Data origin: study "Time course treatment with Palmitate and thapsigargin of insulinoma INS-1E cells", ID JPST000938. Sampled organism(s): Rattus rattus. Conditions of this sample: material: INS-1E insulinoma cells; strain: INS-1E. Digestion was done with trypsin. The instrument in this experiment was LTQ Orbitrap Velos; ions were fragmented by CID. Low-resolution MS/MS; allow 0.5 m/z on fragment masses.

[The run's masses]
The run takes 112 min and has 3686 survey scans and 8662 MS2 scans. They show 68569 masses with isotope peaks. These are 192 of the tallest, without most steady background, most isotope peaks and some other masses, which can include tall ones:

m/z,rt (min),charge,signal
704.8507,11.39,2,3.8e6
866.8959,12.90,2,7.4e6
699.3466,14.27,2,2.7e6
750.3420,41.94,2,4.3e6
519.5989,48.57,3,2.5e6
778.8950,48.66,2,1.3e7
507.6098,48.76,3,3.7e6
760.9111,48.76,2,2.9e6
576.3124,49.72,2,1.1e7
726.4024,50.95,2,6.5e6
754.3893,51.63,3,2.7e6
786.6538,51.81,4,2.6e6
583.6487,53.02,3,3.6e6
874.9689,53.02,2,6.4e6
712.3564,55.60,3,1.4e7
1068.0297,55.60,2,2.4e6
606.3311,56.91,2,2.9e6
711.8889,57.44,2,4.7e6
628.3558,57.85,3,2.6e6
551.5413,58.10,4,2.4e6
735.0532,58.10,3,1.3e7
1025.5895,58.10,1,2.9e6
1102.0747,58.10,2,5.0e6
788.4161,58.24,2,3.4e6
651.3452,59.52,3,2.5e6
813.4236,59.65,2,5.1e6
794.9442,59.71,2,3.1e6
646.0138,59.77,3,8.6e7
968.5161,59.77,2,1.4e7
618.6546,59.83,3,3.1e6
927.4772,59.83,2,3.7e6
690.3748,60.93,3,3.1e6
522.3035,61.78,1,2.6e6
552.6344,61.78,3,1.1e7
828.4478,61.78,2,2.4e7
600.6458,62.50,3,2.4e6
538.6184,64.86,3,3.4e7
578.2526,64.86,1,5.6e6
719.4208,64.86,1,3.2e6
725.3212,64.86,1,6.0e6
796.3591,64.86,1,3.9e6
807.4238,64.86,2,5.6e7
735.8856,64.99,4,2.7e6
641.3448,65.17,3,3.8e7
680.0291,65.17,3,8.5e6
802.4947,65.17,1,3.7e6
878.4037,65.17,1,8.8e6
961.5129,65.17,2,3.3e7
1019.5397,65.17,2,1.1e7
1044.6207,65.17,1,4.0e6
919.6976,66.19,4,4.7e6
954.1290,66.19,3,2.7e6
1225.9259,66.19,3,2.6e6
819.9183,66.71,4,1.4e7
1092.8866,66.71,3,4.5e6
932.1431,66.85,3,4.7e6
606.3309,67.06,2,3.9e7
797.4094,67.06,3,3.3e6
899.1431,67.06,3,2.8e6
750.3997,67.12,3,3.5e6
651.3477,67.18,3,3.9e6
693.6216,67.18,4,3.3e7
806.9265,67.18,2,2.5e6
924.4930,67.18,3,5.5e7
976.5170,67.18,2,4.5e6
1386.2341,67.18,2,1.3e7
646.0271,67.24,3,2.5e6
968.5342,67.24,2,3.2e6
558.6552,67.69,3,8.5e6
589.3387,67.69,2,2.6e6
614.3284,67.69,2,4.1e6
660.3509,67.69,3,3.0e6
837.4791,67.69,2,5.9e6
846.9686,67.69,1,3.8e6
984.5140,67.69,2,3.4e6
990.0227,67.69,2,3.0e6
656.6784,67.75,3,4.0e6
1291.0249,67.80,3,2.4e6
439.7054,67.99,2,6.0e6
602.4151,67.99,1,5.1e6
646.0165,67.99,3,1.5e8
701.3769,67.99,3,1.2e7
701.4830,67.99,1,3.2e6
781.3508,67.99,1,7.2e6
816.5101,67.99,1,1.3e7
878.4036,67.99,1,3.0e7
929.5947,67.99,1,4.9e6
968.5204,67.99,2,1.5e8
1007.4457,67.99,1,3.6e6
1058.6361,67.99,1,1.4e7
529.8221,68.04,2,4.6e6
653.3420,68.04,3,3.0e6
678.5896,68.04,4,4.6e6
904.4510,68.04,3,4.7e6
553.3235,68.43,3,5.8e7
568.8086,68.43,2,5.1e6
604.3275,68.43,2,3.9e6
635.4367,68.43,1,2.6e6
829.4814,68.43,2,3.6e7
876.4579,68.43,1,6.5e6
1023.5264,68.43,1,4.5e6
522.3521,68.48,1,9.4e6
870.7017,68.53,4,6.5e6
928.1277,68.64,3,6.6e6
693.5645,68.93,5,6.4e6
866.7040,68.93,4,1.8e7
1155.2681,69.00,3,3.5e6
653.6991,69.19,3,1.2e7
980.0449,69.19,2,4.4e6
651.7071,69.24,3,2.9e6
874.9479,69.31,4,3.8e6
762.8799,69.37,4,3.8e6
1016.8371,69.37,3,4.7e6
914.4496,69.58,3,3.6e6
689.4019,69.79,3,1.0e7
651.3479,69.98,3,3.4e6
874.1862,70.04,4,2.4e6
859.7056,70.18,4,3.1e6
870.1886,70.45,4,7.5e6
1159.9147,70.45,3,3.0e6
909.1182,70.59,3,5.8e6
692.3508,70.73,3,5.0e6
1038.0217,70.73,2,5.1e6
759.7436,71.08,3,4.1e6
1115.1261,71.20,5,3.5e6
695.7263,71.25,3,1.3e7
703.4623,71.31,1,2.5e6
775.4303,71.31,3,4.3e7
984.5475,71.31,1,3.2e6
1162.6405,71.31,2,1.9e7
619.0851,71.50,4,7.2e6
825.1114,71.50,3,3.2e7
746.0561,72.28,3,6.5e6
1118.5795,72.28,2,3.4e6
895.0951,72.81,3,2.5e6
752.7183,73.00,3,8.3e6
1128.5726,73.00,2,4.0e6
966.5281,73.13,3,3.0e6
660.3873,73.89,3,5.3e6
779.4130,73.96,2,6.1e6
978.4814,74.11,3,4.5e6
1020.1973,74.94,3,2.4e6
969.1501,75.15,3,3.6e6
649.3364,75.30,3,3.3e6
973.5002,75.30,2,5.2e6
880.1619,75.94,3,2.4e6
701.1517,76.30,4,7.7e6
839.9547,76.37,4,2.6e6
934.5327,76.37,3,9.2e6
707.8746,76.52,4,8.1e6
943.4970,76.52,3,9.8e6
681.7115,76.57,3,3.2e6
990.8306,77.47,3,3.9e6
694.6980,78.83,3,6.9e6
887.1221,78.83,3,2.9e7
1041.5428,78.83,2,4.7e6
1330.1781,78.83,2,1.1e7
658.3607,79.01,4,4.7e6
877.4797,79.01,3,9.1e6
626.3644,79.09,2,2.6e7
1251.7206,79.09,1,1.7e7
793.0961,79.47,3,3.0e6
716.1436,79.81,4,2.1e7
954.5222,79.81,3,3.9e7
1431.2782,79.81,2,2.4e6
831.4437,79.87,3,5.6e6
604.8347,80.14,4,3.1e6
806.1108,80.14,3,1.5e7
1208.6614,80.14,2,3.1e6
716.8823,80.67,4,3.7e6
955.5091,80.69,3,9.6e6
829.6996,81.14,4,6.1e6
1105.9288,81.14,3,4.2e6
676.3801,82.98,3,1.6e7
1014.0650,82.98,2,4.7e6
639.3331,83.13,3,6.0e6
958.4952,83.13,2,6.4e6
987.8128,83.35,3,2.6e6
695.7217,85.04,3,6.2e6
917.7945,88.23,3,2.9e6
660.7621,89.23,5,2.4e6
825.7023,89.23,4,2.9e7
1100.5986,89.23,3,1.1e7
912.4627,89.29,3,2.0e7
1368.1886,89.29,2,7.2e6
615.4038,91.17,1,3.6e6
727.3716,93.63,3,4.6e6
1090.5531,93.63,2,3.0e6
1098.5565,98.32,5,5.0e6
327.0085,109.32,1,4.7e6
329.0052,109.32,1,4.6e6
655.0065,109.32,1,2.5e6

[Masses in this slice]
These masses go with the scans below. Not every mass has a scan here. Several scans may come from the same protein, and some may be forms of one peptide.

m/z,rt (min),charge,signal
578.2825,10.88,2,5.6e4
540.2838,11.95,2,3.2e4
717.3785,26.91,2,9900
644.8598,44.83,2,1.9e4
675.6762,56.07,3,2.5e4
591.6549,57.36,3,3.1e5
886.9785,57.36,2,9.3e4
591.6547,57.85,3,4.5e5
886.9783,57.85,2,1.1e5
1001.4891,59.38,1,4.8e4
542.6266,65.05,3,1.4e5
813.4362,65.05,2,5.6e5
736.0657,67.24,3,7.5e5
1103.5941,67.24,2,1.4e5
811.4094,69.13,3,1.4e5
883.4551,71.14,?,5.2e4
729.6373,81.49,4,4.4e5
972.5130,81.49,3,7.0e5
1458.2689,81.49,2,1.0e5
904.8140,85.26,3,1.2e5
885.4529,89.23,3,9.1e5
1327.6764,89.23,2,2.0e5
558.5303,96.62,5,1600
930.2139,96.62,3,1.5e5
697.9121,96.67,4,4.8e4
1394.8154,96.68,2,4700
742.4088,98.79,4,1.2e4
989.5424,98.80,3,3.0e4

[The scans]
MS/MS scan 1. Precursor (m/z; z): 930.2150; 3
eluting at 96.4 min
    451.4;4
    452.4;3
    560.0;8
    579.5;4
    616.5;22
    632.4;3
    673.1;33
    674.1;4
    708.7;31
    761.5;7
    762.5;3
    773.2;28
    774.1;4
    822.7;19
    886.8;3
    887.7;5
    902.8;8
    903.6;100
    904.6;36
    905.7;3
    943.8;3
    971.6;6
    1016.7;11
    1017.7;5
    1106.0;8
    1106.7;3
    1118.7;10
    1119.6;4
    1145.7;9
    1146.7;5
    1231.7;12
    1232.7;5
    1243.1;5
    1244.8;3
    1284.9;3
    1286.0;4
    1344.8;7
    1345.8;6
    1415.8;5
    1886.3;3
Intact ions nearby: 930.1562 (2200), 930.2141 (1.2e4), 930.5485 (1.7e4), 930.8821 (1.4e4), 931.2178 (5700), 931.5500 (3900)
Candidate peptides:
* [iTRAQ8plex]-DVIEPLFLLAEVEIPNIQK[iTRAQ8plex] (prob. 0.99)
Ion assignments:
y1	451.4
y2	579.5
y5	903.6
y6	1016.7
y7	1145.7
y8	1244.8
b3	632.4
b4	761.5
b6	971.6
b7	1118.7
b7^2	560.0
b8	1231.7
b8^2	616.5
b9	1344.8
b9^2	673.1
b10	1415.8
b10^2	708.7
b11^2	773.2
b12^2	822.7
b14	1886.3
b14^2	943.8
b4+i	762.5
y5+i	904.6
y6+i	1017.7
b7+i	1119.6
y7+i	1146.7
b8+i	1232.7
b9+i	1345.8

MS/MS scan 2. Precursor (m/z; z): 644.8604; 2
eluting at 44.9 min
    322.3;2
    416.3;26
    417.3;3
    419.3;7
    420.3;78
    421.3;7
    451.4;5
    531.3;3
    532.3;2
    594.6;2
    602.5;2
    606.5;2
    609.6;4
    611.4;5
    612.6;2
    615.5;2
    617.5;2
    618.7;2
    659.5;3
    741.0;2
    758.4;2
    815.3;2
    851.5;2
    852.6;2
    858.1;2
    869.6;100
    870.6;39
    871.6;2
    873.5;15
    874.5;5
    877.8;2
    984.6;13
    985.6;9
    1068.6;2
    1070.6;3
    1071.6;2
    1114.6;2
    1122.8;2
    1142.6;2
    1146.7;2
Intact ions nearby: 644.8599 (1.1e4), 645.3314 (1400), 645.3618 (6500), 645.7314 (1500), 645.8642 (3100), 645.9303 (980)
Candidate peptides:
* [iTRAQ8plex]-DPIQDGLAR (prob. 0.99)
Ion assignments:
y4	416.3
y5	531.3
y6	659.5
y8	869.6
b1	420.3
b4	758.4
b5	873.5
b8	1114.6
y8-H2O	851.5
a3	602.5
y4+i	417.3
b1+i	421.3
y8+i	870.6
b5+i	874.5

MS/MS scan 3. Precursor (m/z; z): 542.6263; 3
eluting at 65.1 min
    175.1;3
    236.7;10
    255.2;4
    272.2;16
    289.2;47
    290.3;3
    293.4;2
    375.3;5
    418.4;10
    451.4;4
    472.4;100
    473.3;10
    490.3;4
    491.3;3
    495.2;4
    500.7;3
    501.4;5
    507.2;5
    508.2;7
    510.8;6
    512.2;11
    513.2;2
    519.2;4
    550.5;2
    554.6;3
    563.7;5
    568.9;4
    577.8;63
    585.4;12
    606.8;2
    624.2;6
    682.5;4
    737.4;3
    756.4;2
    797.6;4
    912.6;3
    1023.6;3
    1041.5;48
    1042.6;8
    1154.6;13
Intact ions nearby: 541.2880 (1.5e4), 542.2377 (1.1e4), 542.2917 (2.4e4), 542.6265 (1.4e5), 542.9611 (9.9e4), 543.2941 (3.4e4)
Candidate peptides:
* [iTRAQ8plex]-LTYDDEIPSLR (prob. 0.99)
Ion assignments:
y1	175.1
y3	375.3
y4	472.4
y4^2	236.7
y5	585.4
y5^2	293.4
y9^2	554.6
b1	418.4
b3	682.5
b4	797.6
b5	912.6
b6	1041.5
b7	1154.6
b7^2	577.8
b2-H2O	501.4
b6-H2O	1023.6
b6-H2O^2	512.2
b7-H2O^2	568.9
y4+i	473.3
b6+i	1042.6

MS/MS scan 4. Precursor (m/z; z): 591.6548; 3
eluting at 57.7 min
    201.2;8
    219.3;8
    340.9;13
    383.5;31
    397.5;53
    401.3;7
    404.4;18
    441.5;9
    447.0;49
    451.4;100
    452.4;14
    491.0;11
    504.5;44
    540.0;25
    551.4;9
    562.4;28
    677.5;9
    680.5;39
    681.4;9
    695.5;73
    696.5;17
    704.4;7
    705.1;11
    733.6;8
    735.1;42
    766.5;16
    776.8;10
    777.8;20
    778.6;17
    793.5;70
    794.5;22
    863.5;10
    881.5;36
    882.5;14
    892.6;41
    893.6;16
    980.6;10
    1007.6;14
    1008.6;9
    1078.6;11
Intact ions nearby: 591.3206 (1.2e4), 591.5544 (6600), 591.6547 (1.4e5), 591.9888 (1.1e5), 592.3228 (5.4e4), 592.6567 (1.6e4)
Candidate peptides:
* [iTRAQ8plex]-VM[Oxidation]EIVDADEK[iTRAQ8plex] (prob. 0.99)
Ion assignments:
y1	451.4
y3	695.5
y4	766.5
y5	881.5
y5^2	441.5
y6	980.6
y6^2	491.0
b1	404.4
b2	551.4
b3	680.5
b3^2	340.9
b4	793.5
b4^2	397.5
b5	892.6
b5^2	447.0
b6	1007.6
b6^2	504.5
b7	1078.6
b7^2	540.0
y2-H2O	562.4
y3-H2O	677.5
y5-H2O	863.5
y1+i	452.4
b3+i	681.4
y3+i	696.5
b4+i	794.5
y5+i	882.5
b5+i	893.6
b6+i	1008.6

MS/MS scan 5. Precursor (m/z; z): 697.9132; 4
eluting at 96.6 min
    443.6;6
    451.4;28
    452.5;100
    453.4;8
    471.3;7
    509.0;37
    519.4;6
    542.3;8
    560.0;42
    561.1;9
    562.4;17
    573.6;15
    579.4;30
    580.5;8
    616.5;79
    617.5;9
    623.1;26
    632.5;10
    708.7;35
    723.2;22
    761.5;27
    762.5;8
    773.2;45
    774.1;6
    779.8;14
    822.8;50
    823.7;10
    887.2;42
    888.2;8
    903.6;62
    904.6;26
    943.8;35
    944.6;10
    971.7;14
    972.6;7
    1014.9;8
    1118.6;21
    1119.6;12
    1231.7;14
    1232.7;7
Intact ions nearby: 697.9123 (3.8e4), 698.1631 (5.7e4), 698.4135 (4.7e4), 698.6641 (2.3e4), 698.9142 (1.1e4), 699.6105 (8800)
Same neutral mass as scan 1, in a different charge state and at about the same time. Shared peaks include that scan's b8^2, b10^2, b11^2, b12^2, b14^2, y1, y2 and y5.
Candidate peptides:
* [iTRAQ8plex]-DVIEPLFLLAEVEIPNIQK[iTRAQ8plex] (prob. 0.99)
Ion assignments:
y1	451.4
y2	579.4
y5	903.6
y5^2	452.5
y6^2	509.0
y7^2	573.6
y8^2	623.1
y10^2	723.2
y11^2	779.8
y15^2	1014.9
b2	519.4
b3	632.5
b4	761.5
b6	971.7
b7	1118.6
b7^2	560.0
b8	1231.7
b8^2	616.5
b10^2	708.7
b11^2	773.2
b12^2	822.8
b13^2	887.2
b14^2	943.8
y2-NH3	562.4
y2+i	580.5
b4+i	762.5
y5+i	904.6
b6+i	972.6
b7+i	1119.6
b8+i	1232.7

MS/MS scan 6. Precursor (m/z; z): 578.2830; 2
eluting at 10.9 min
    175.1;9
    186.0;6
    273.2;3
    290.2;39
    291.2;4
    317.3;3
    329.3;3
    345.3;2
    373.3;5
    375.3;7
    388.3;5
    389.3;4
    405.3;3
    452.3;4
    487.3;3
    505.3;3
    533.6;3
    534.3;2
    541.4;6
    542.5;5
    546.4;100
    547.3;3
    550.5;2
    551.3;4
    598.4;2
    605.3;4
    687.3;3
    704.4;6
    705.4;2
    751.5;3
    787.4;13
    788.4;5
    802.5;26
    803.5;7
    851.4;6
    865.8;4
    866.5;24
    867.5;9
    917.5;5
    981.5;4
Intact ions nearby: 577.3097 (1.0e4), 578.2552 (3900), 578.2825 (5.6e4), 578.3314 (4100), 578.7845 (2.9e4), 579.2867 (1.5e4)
Candidate peptides:
* [iTRAQ8plex]-M[Oxidation]VAEDDR (prob. 0.99)
Ion assignments:
y1	175.1
y2	290.2
y3	405.3
y5	605.3
y6	704.4
b1	452.3
b2	551.3
b4	751.5
b5	866.5
b6	981.5
y2-NH3	273.2
y6-NH3	687.3
y6+i	705.4
b5+i	867.5

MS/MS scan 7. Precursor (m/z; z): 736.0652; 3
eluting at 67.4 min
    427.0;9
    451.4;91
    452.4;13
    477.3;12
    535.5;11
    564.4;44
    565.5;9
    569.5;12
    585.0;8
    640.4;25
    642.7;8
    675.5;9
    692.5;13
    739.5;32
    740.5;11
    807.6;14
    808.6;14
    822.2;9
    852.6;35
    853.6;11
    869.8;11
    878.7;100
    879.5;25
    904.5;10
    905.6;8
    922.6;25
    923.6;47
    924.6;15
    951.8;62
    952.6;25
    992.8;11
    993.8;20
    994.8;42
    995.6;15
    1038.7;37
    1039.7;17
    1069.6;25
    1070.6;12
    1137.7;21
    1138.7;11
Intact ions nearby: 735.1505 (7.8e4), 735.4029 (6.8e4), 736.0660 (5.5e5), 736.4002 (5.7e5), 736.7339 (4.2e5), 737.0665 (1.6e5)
Candidate peptides:
* [iTRAQ8plex]-TAYVLADVM[Oxidation]DDQLK[iTRAQ8plex] (prob. 0.99)
Ion assignments:
y1	451.4
y2	564.4
y3	692.5
y4	807.6
y5	922.6
y6	1069.6
y6^2	535.5
y7^2	585.0
b2	477.3
b3	640.4
b4	739.5
b5	852.6
b5^2	427.0
b6	923.6
b7	1038.7
b8	1137.7
b8^2	569.5
b12^2	822.2
b13^2	878.7
y3-NH3	675.5
y5-H2O	904.5
y8^2 or b9^2	642.7
y1+i	452.4
y2+i	565.5
b4+i	740.5
b5+i	853.6
b6+i	924.6
b7+i	1039.7
y6+i	1070.6
b8+i	1138.7

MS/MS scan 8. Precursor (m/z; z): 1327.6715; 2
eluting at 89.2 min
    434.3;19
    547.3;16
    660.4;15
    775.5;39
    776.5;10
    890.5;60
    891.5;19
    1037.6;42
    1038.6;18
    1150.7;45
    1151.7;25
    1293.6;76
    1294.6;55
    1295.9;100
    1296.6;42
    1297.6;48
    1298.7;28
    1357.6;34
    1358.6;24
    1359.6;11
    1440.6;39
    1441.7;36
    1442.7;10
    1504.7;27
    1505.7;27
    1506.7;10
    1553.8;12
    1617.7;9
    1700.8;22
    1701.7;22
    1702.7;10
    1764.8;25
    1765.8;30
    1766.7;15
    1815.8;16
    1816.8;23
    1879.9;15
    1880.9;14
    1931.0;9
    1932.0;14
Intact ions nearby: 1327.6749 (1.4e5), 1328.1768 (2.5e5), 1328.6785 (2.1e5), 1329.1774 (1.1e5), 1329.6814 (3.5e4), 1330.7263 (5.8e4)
Candidate peptides:
* [iTRAQ8plex]-ELIDDFIFPASNVYLQYM[Oxidation]R (prob. 0.99)
Ion assignments:
y11	1357.6
y12	1504.7
y13	1617.7
y14	1764.8
y15	1879.9
b1	434.3
b2	547.3
b3	660.4
b4	775.5
b5	890.5
b6	1037.6
b7	1150.7
b8	1297.6
b13	1765.8
b4+i	776.5
b5+i	891.5
b6+i	1038.6
b7+i	1151.7
b8+i	1298.7
y11+i	1358.6
y12+i	1505.7
b13+i	1766.7
y15+i	1880.9

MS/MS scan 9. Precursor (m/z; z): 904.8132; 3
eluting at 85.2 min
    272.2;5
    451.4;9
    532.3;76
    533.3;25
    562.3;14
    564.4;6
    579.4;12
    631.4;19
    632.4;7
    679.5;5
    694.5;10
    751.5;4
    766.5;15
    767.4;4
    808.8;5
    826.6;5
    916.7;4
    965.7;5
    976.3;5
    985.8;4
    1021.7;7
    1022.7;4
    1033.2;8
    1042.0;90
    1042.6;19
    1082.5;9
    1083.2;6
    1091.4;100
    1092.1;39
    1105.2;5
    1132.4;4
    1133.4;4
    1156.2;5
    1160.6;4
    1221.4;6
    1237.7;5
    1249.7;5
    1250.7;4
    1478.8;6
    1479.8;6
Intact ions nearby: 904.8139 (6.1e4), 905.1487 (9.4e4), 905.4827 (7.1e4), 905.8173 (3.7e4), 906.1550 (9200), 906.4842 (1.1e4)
Candidate peptides: no reliable match

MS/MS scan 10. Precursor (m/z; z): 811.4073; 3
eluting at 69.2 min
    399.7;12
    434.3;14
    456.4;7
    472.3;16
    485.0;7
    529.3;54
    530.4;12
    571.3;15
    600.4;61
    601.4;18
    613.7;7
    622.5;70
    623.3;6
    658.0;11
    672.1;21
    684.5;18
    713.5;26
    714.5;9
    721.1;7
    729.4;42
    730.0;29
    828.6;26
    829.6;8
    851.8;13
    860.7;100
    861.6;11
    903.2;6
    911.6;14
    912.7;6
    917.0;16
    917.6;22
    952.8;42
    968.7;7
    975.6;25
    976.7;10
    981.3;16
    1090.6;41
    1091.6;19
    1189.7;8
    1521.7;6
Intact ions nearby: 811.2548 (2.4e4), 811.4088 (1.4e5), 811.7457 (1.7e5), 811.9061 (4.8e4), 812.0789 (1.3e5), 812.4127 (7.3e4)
Candidate peptides:
* [iTRAQ8plex]-EHINLGC[Carbamidomethyl]DVDFDIAGPSIR (prob. 0.99)
Ion assignments:
y4	472.3
y5	529.3
y6	600.4
y7	713.5
y8	828.6
y9	975.6
y10	1090.6
y11	1189.7
y14	1521.7
b1	434.3
b2	571.3
b3	684.5
b4^2	399.7
b5	911.6
b5^2	456.4
b6	968.7
b6^2	485.0
b8^2	622.5
b9^2	672.1
b10^2	729.4
b12^2	860.7
b13^2	917.0
b14^2	952.8
b15^2	981.3
y5+i	530.4
y6+i	601.4
y7+i	714.5
y8+i	829.6
b5+i	912.7
y9+i	976.7
y10+i	1091.6

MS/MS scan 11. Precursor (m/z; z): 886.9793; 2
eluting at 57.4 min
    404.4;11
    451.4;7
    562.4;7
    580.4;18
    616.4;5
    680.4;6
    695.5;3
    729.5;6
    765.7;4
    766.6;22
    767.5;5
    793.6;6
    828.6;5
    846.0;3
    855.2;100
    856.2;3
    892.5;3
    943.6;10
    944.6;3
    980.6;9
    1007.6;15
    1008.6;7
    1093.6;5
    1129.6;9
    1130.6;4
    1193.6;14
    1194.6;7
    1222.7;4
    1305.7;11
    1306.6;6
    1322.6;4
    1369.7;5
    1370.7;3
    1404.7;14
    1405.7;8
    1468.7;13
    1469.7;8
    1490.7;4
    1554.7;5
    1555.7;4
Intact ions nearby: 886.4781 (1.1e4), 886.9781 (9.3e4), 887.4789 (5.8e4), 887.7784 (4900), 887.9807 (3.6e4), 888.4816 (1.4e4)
The same neutral mass as scan 4, at another charge and at about the same time. The peaks in common include scan 4's b3, b4, b5, b6, y1, y3, y4 and y6.
Candidate peptides:
* [iTRAQ8plex]-VM[Oxidation]EIVDADEK[iTRAQ8plex] (prob. 0.99)
Ion assignments:
y1	451.4
y2	580.4
y3	695.5
y4	766.6
y6	980.6
y7	1093.6
y8	1222.7
y9	1369.7
b1	404.4
b3	680.4
b4	793.6
b5	892.5
b6	1007.6
b8	1193.6
b9	1322.6
y2-H2O	562.4
b9-NH3	1305.7
a4	765.7
y4+i	767.5
b6+i	1008.6
b8+i	1194.6
b9-NH3+i	1306.6
y9+i	1370.7

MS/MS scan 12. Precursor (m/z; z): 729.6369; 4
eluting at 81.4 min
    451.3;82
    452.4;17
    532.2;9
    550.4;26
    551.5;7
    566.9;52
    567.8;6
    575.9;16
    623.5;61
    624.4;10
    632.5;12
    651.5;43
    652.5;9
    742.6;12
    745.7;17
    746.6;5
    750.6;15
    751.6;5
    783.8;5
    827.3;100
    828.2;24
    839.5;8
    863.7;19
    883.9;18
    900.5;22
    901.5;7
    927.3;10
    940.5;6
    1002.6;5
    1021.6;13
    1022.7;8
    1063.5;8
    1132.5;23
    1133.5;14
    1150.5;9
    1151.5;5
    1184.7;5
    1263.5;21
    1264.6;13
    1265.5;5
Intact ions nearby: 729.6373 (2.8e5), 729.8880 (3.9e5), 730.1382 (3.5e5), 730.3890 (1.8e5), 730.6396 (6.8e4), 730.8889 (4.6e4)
Candidate peptides:
* [iTRAQ8plex]-FADDM[Oxidation]YSLYGGNAVVELVTVK[iTRAQ8plex] (prob. 0.99)
Ion assignments:
y1	451.3
y2	550.4
y3	651.5
y4	750.6
y12^2	745.7
y13^2	827.3
y14^2	883.9
y15^2	927.3
b5	900.5
b6	1063.5
b7	1150.5
b7^2	575.9
b8	1263.5
b8^2	632.5
b10^2	742.6
b7-H2O	1132.5
y5 or b13^2	863.7
y2+i	551.5
y3+i	652.5
y4+i	751.6
b5+i	901.5
b7-H2O+i	1133.5
b7+i	1151.5
b8+i	1264.6

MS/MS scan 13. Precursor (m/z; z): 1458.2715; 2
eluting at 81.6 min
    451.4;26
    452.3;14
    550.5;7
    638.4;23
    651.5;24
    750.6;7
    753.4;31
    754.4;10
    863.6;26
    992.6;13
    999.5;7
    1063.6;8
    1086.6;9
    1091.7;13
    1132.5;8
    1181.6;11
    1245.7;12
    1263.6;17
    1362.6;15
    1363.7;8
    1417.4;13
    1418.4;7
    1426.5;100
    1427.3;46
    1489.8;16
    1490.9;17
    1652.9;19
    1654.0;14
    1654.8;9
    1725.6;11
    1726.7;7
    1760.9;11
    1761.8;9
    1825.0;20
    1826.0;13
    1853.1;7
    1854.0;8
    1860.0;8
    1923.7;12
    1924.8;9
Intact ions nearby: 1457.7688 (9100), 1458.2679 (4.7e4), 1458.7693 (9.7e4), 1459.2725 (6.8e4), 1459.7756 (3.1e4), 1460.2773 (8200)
Same neutral mass as scan 12, at another charge and at about the same time. Recurring here: scan 12's b6, b8, y1, y2, y3 and y4.
Candidate peptides:
* [iTRAQ8plex]-FADDM[Oxidation]YSLYGGNAVVELVTVK[iTRAQ8plex] (prob. 0.99)
Ion assignments:
y1	451.4
y2	550.5
y3	651.5
y4	750.6
y5	863.6
y6	992.6
y7	1091.7
y12	1489.8
y13	1652.9
y15	1853.1
b3	638.4
b4	753.4
b6	1063.6
b8	1263.6
b9	1426.5
b13	1725.6
b14	1825.0
b15	1923.7
y16-H2O^2	999.5
b7-H2O	1132.5
b8-H2O	1245.7
b4+i	754.4
b9+i	1427.3
y12+i	1490.9
y13+i	1654.0
b13+i	1726.7
b14+i	1826.0
y15+i	1854.0
b15+i	1924.8

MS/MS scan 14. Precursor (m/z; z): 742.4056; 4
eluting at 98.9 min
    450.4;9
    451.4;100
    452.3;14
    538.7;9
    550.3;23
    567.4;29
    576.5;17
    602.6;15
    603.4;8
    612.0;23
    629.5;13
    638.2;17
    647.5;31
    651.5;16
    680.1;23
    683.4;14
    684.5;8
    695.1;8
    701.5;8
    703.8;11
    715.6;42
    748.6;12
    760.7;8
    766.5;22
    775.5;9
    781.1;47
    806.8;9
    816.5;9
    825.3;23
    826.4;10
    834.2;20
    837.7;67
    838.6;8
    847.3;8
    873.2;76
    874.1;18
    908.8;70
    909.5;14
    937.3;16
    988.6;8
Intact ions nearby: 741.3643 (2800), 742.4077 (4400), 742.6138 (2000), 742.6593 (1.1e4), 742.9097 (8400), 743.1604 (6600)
Candidate peptides:
* [iTRAQ8plex]-YDELYSSLTALLAAGSQLDTVK[iTRAQ8plex] (prob. 0.99)
Ion assignments:
y1	451.4
y2	550.3
y3	651.5
y4	766.5
y8^2	576.5
y9^2	612.0
y10^2	647.5
y12^2	760.7
b5	988.6
b11^2	781.1
b12^2	837.7
b13^2	873.2
b14^2	908.8
b15^2	937.3
y1+i	452.3

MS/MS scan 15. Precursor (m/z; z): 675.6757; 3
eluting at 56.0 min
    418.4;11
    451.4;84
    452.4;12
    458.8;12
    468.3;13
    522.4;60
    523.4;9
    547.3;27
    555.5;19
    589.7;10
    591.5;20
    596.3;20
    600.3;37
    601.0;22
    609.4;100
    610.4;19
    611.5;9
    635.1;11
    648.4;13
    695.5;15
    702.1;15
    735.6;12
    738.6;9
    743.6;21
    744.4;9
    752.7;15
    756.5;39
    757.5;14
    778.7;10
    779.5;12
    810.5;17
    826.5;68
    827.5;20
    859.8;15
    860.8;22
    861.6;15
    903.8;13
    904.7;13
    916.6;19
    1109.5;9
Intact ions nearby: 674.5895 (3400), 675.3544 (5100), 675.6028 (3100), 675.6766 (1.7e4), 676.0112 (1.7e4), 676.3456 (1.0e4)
Candidate peptides:
* [iTRAQ8plex]-YQVDP[Oxidation]DAC[Carbamidomethyl]FSAK[iTRAQ8plex] (prob. 0.40)
Ion assignments:
y1	451.4
y2	522.4
y3	609.4
y4	756.5
y5	916.6
y5^2	458.8
y11^2	779.5
b1	468.3
b2	596.3
b3	695.5
b4	810.5
b7	1109.5
b7^2	555.5
b10^2	752.7
b10-H2O^2	743.6
y1+i	452.4
y2+i	523.4
y3+i	610.4
y4+i	757.5

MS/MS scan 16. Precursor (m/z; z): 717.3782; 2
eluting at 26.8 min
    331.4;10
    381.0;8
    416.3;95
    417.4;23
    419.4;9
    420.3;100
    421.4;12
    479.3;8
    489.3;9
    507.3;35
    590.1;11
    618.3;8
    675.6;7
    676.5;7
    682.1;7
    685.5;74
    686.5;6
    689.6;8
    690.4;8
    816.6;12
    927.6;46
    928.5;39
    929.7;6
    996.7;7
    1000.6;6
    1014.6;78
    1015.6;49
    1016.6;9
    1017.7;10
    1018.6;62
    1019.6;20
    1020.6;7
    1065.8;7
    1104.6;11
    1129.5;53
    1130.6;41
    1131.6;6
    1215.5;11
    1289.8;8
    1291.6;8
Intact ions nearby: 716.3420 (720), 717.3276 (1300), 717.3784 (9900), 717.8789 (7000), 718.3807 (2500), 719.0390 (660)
Candidate peptides:
* [iTRAQ8plex]-DSPVLSN[Deamidated]SGPR (prob. 0.50)
Ion assignments:
y4	416.3
y6	618.3
y9	927.6
y10	1014.6
b1	420.3
b2	507.3
b5	816.6
b7	1018.6
y10-H2O	996.7
b2-H2O	489.3
b4-H2O	685.5
b7-H2O	1000.6
a2	479.3
a4	675.6
y4+i	417.4
b1+i	421.4
y10+i	1015.6
b7+i	1019.6

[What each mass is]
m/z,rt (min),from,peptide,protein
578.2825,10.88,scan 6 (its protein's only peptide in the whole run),[iTRAQ8plex]-M[Oxidation]VAEDDR,Mon2 (rests on one peptide)
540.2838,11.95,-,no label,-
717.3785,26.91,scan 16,[iTRAQ8plex]-DSPVLSN[Deamidated]SGPR (uncertain),"Atp13a1, if the peptide is right"
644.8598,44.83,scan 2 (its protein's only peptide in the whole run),[iTRAQ8plex]-DPIQDGLAR,Slc25a53 (rests on one peptide)
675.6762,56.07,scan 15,[iTRAQ8plex]-YQVDP[Oxidation]DAC[Carbamidomethyl]FSAK[iTRAQ8plex] (only a guess),"Vdac1, if the peptide is right"
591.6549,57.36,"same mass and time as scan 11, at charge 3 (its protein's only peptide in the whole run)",[iTRAQ8plex]-VM[Oxidation]EIVDADEK[iTRAQ8plex],Supt16h (rests on one peptide)
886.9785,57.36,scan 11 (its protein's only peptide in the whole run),[iTRAQ8plex]-VM[Oxidation]EIVDADEK[iTRAQ8plex],Supt16h (rests on one peptide)
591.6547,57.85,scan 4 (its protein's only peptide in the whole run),[iTRAQ8plex]-VM[Oxidation]EIVDADEK[iTRAQ8plex],Supt16h (rests on one peptide)
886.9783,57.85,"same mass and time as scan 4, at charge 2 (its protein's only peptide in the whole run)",[iTRAQ8plex]-VM[Oxidation]EIVDADEK[iTRAQ8plex],Supt16h (rests on one peptide)
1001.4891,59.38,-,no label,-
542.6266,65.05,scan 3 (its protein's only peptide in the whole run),[iTRAQ8plex]-LTYDDEIPSLR,Dis3 (rests on one peptide)
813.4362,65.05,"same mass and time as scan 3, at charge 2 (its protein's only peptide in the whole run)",[iTRAQ8plex]-LTYDDEIPSLR,Dis3 (rests on one peptide)
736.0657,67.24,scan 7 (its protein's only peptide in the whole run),[iTRAQ8plex]-TAYVLADVM[Oxidation]DDQLK[iTRAQ8plex],Virma (rests on one peptide)
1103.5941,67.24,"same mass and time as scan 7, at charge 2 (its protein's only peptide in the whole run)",[iTRAQ8plex]-TAYVLADVM[Oxidation]DDQLK[iTRAQ8plex],Virma (rests on one peptide)
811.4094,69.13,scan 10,[iTRAQ8plex]-EHINLGC[Carbamidomethyl]DVDFDIAGPSIR,Vdac1
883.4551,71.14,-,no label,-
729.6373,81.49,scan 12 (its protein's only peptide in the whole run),[iTRAQ8plex]-FADDM[Oxidation]YSLYGGNAVVELVTVK[iTRAQ8plex],Atp6ap2 (rests on one peptide)
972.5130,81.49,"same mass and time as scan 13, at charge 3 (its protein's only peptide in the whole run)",[iTRAQ8plex]-FADDM[Oxidation]YSLYGGNAVVELVTVK[iTRAQ8plex],Atp6ap2 (rests on one peptide)
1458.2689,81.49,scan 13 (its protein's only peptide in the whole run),[iTRAQ8plex]-FADDM[Oxidation]YSLYGGNAVVELVTVK[iTRAQ8plex],Atp6ap2 (rests on one peptide)
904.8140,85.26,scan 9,no label,-
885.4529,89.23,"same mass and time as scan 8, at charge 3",[iTRAQ8plex]-ELIDDFIFPASNVYLQYM[Oxidation]R,Usp9x
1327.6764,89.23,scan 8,[iTRAQ8plex]-ELIDDFIFPASNVYLQYM[Oxidation]R,Usp9x
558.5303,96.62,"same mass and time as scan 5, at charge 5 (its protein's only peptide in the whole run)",[iTRAQ8plex]-DVIEPLFLLAEVEIPNIQK[iTRAQ8plex],Arhgap44 (rests on one peptide)
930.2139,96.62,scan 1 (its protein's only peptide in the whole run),[iTRAQ8plex]-DVIEPLFLLAEVEIPNIQK[iTRAQ8plex],Arhgap44 (rests on one peptide)
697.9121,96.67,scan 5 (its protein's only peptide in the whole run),[iTRAQ8plex]-DVIEPLFLLAEVEIPNIQK[iTRAQ8plex],Arhgap44 (rests on one peptide)
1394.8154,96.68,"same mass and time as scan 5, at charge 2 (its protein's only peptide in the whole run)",[iTRAQ8plex]-DVIEPLFLLAEVEIPNIQK[iTRAQ8plex],Arhgap44 (rests on one peptide)
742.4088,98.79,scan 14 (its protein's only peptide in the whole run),[iTRAQ8plex]-YDELYSSLTALLAAGSQLDTVK[iTRAQ8plex],Ubr4 (rests on one peptide)
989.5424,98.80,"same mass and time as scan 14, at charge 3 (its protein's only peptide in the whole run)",[iTRAQ8plex]-YDELYSSLTALLAAGSQLDTVK[iTRAQ8plex],Ubr4 (rests on one peptide)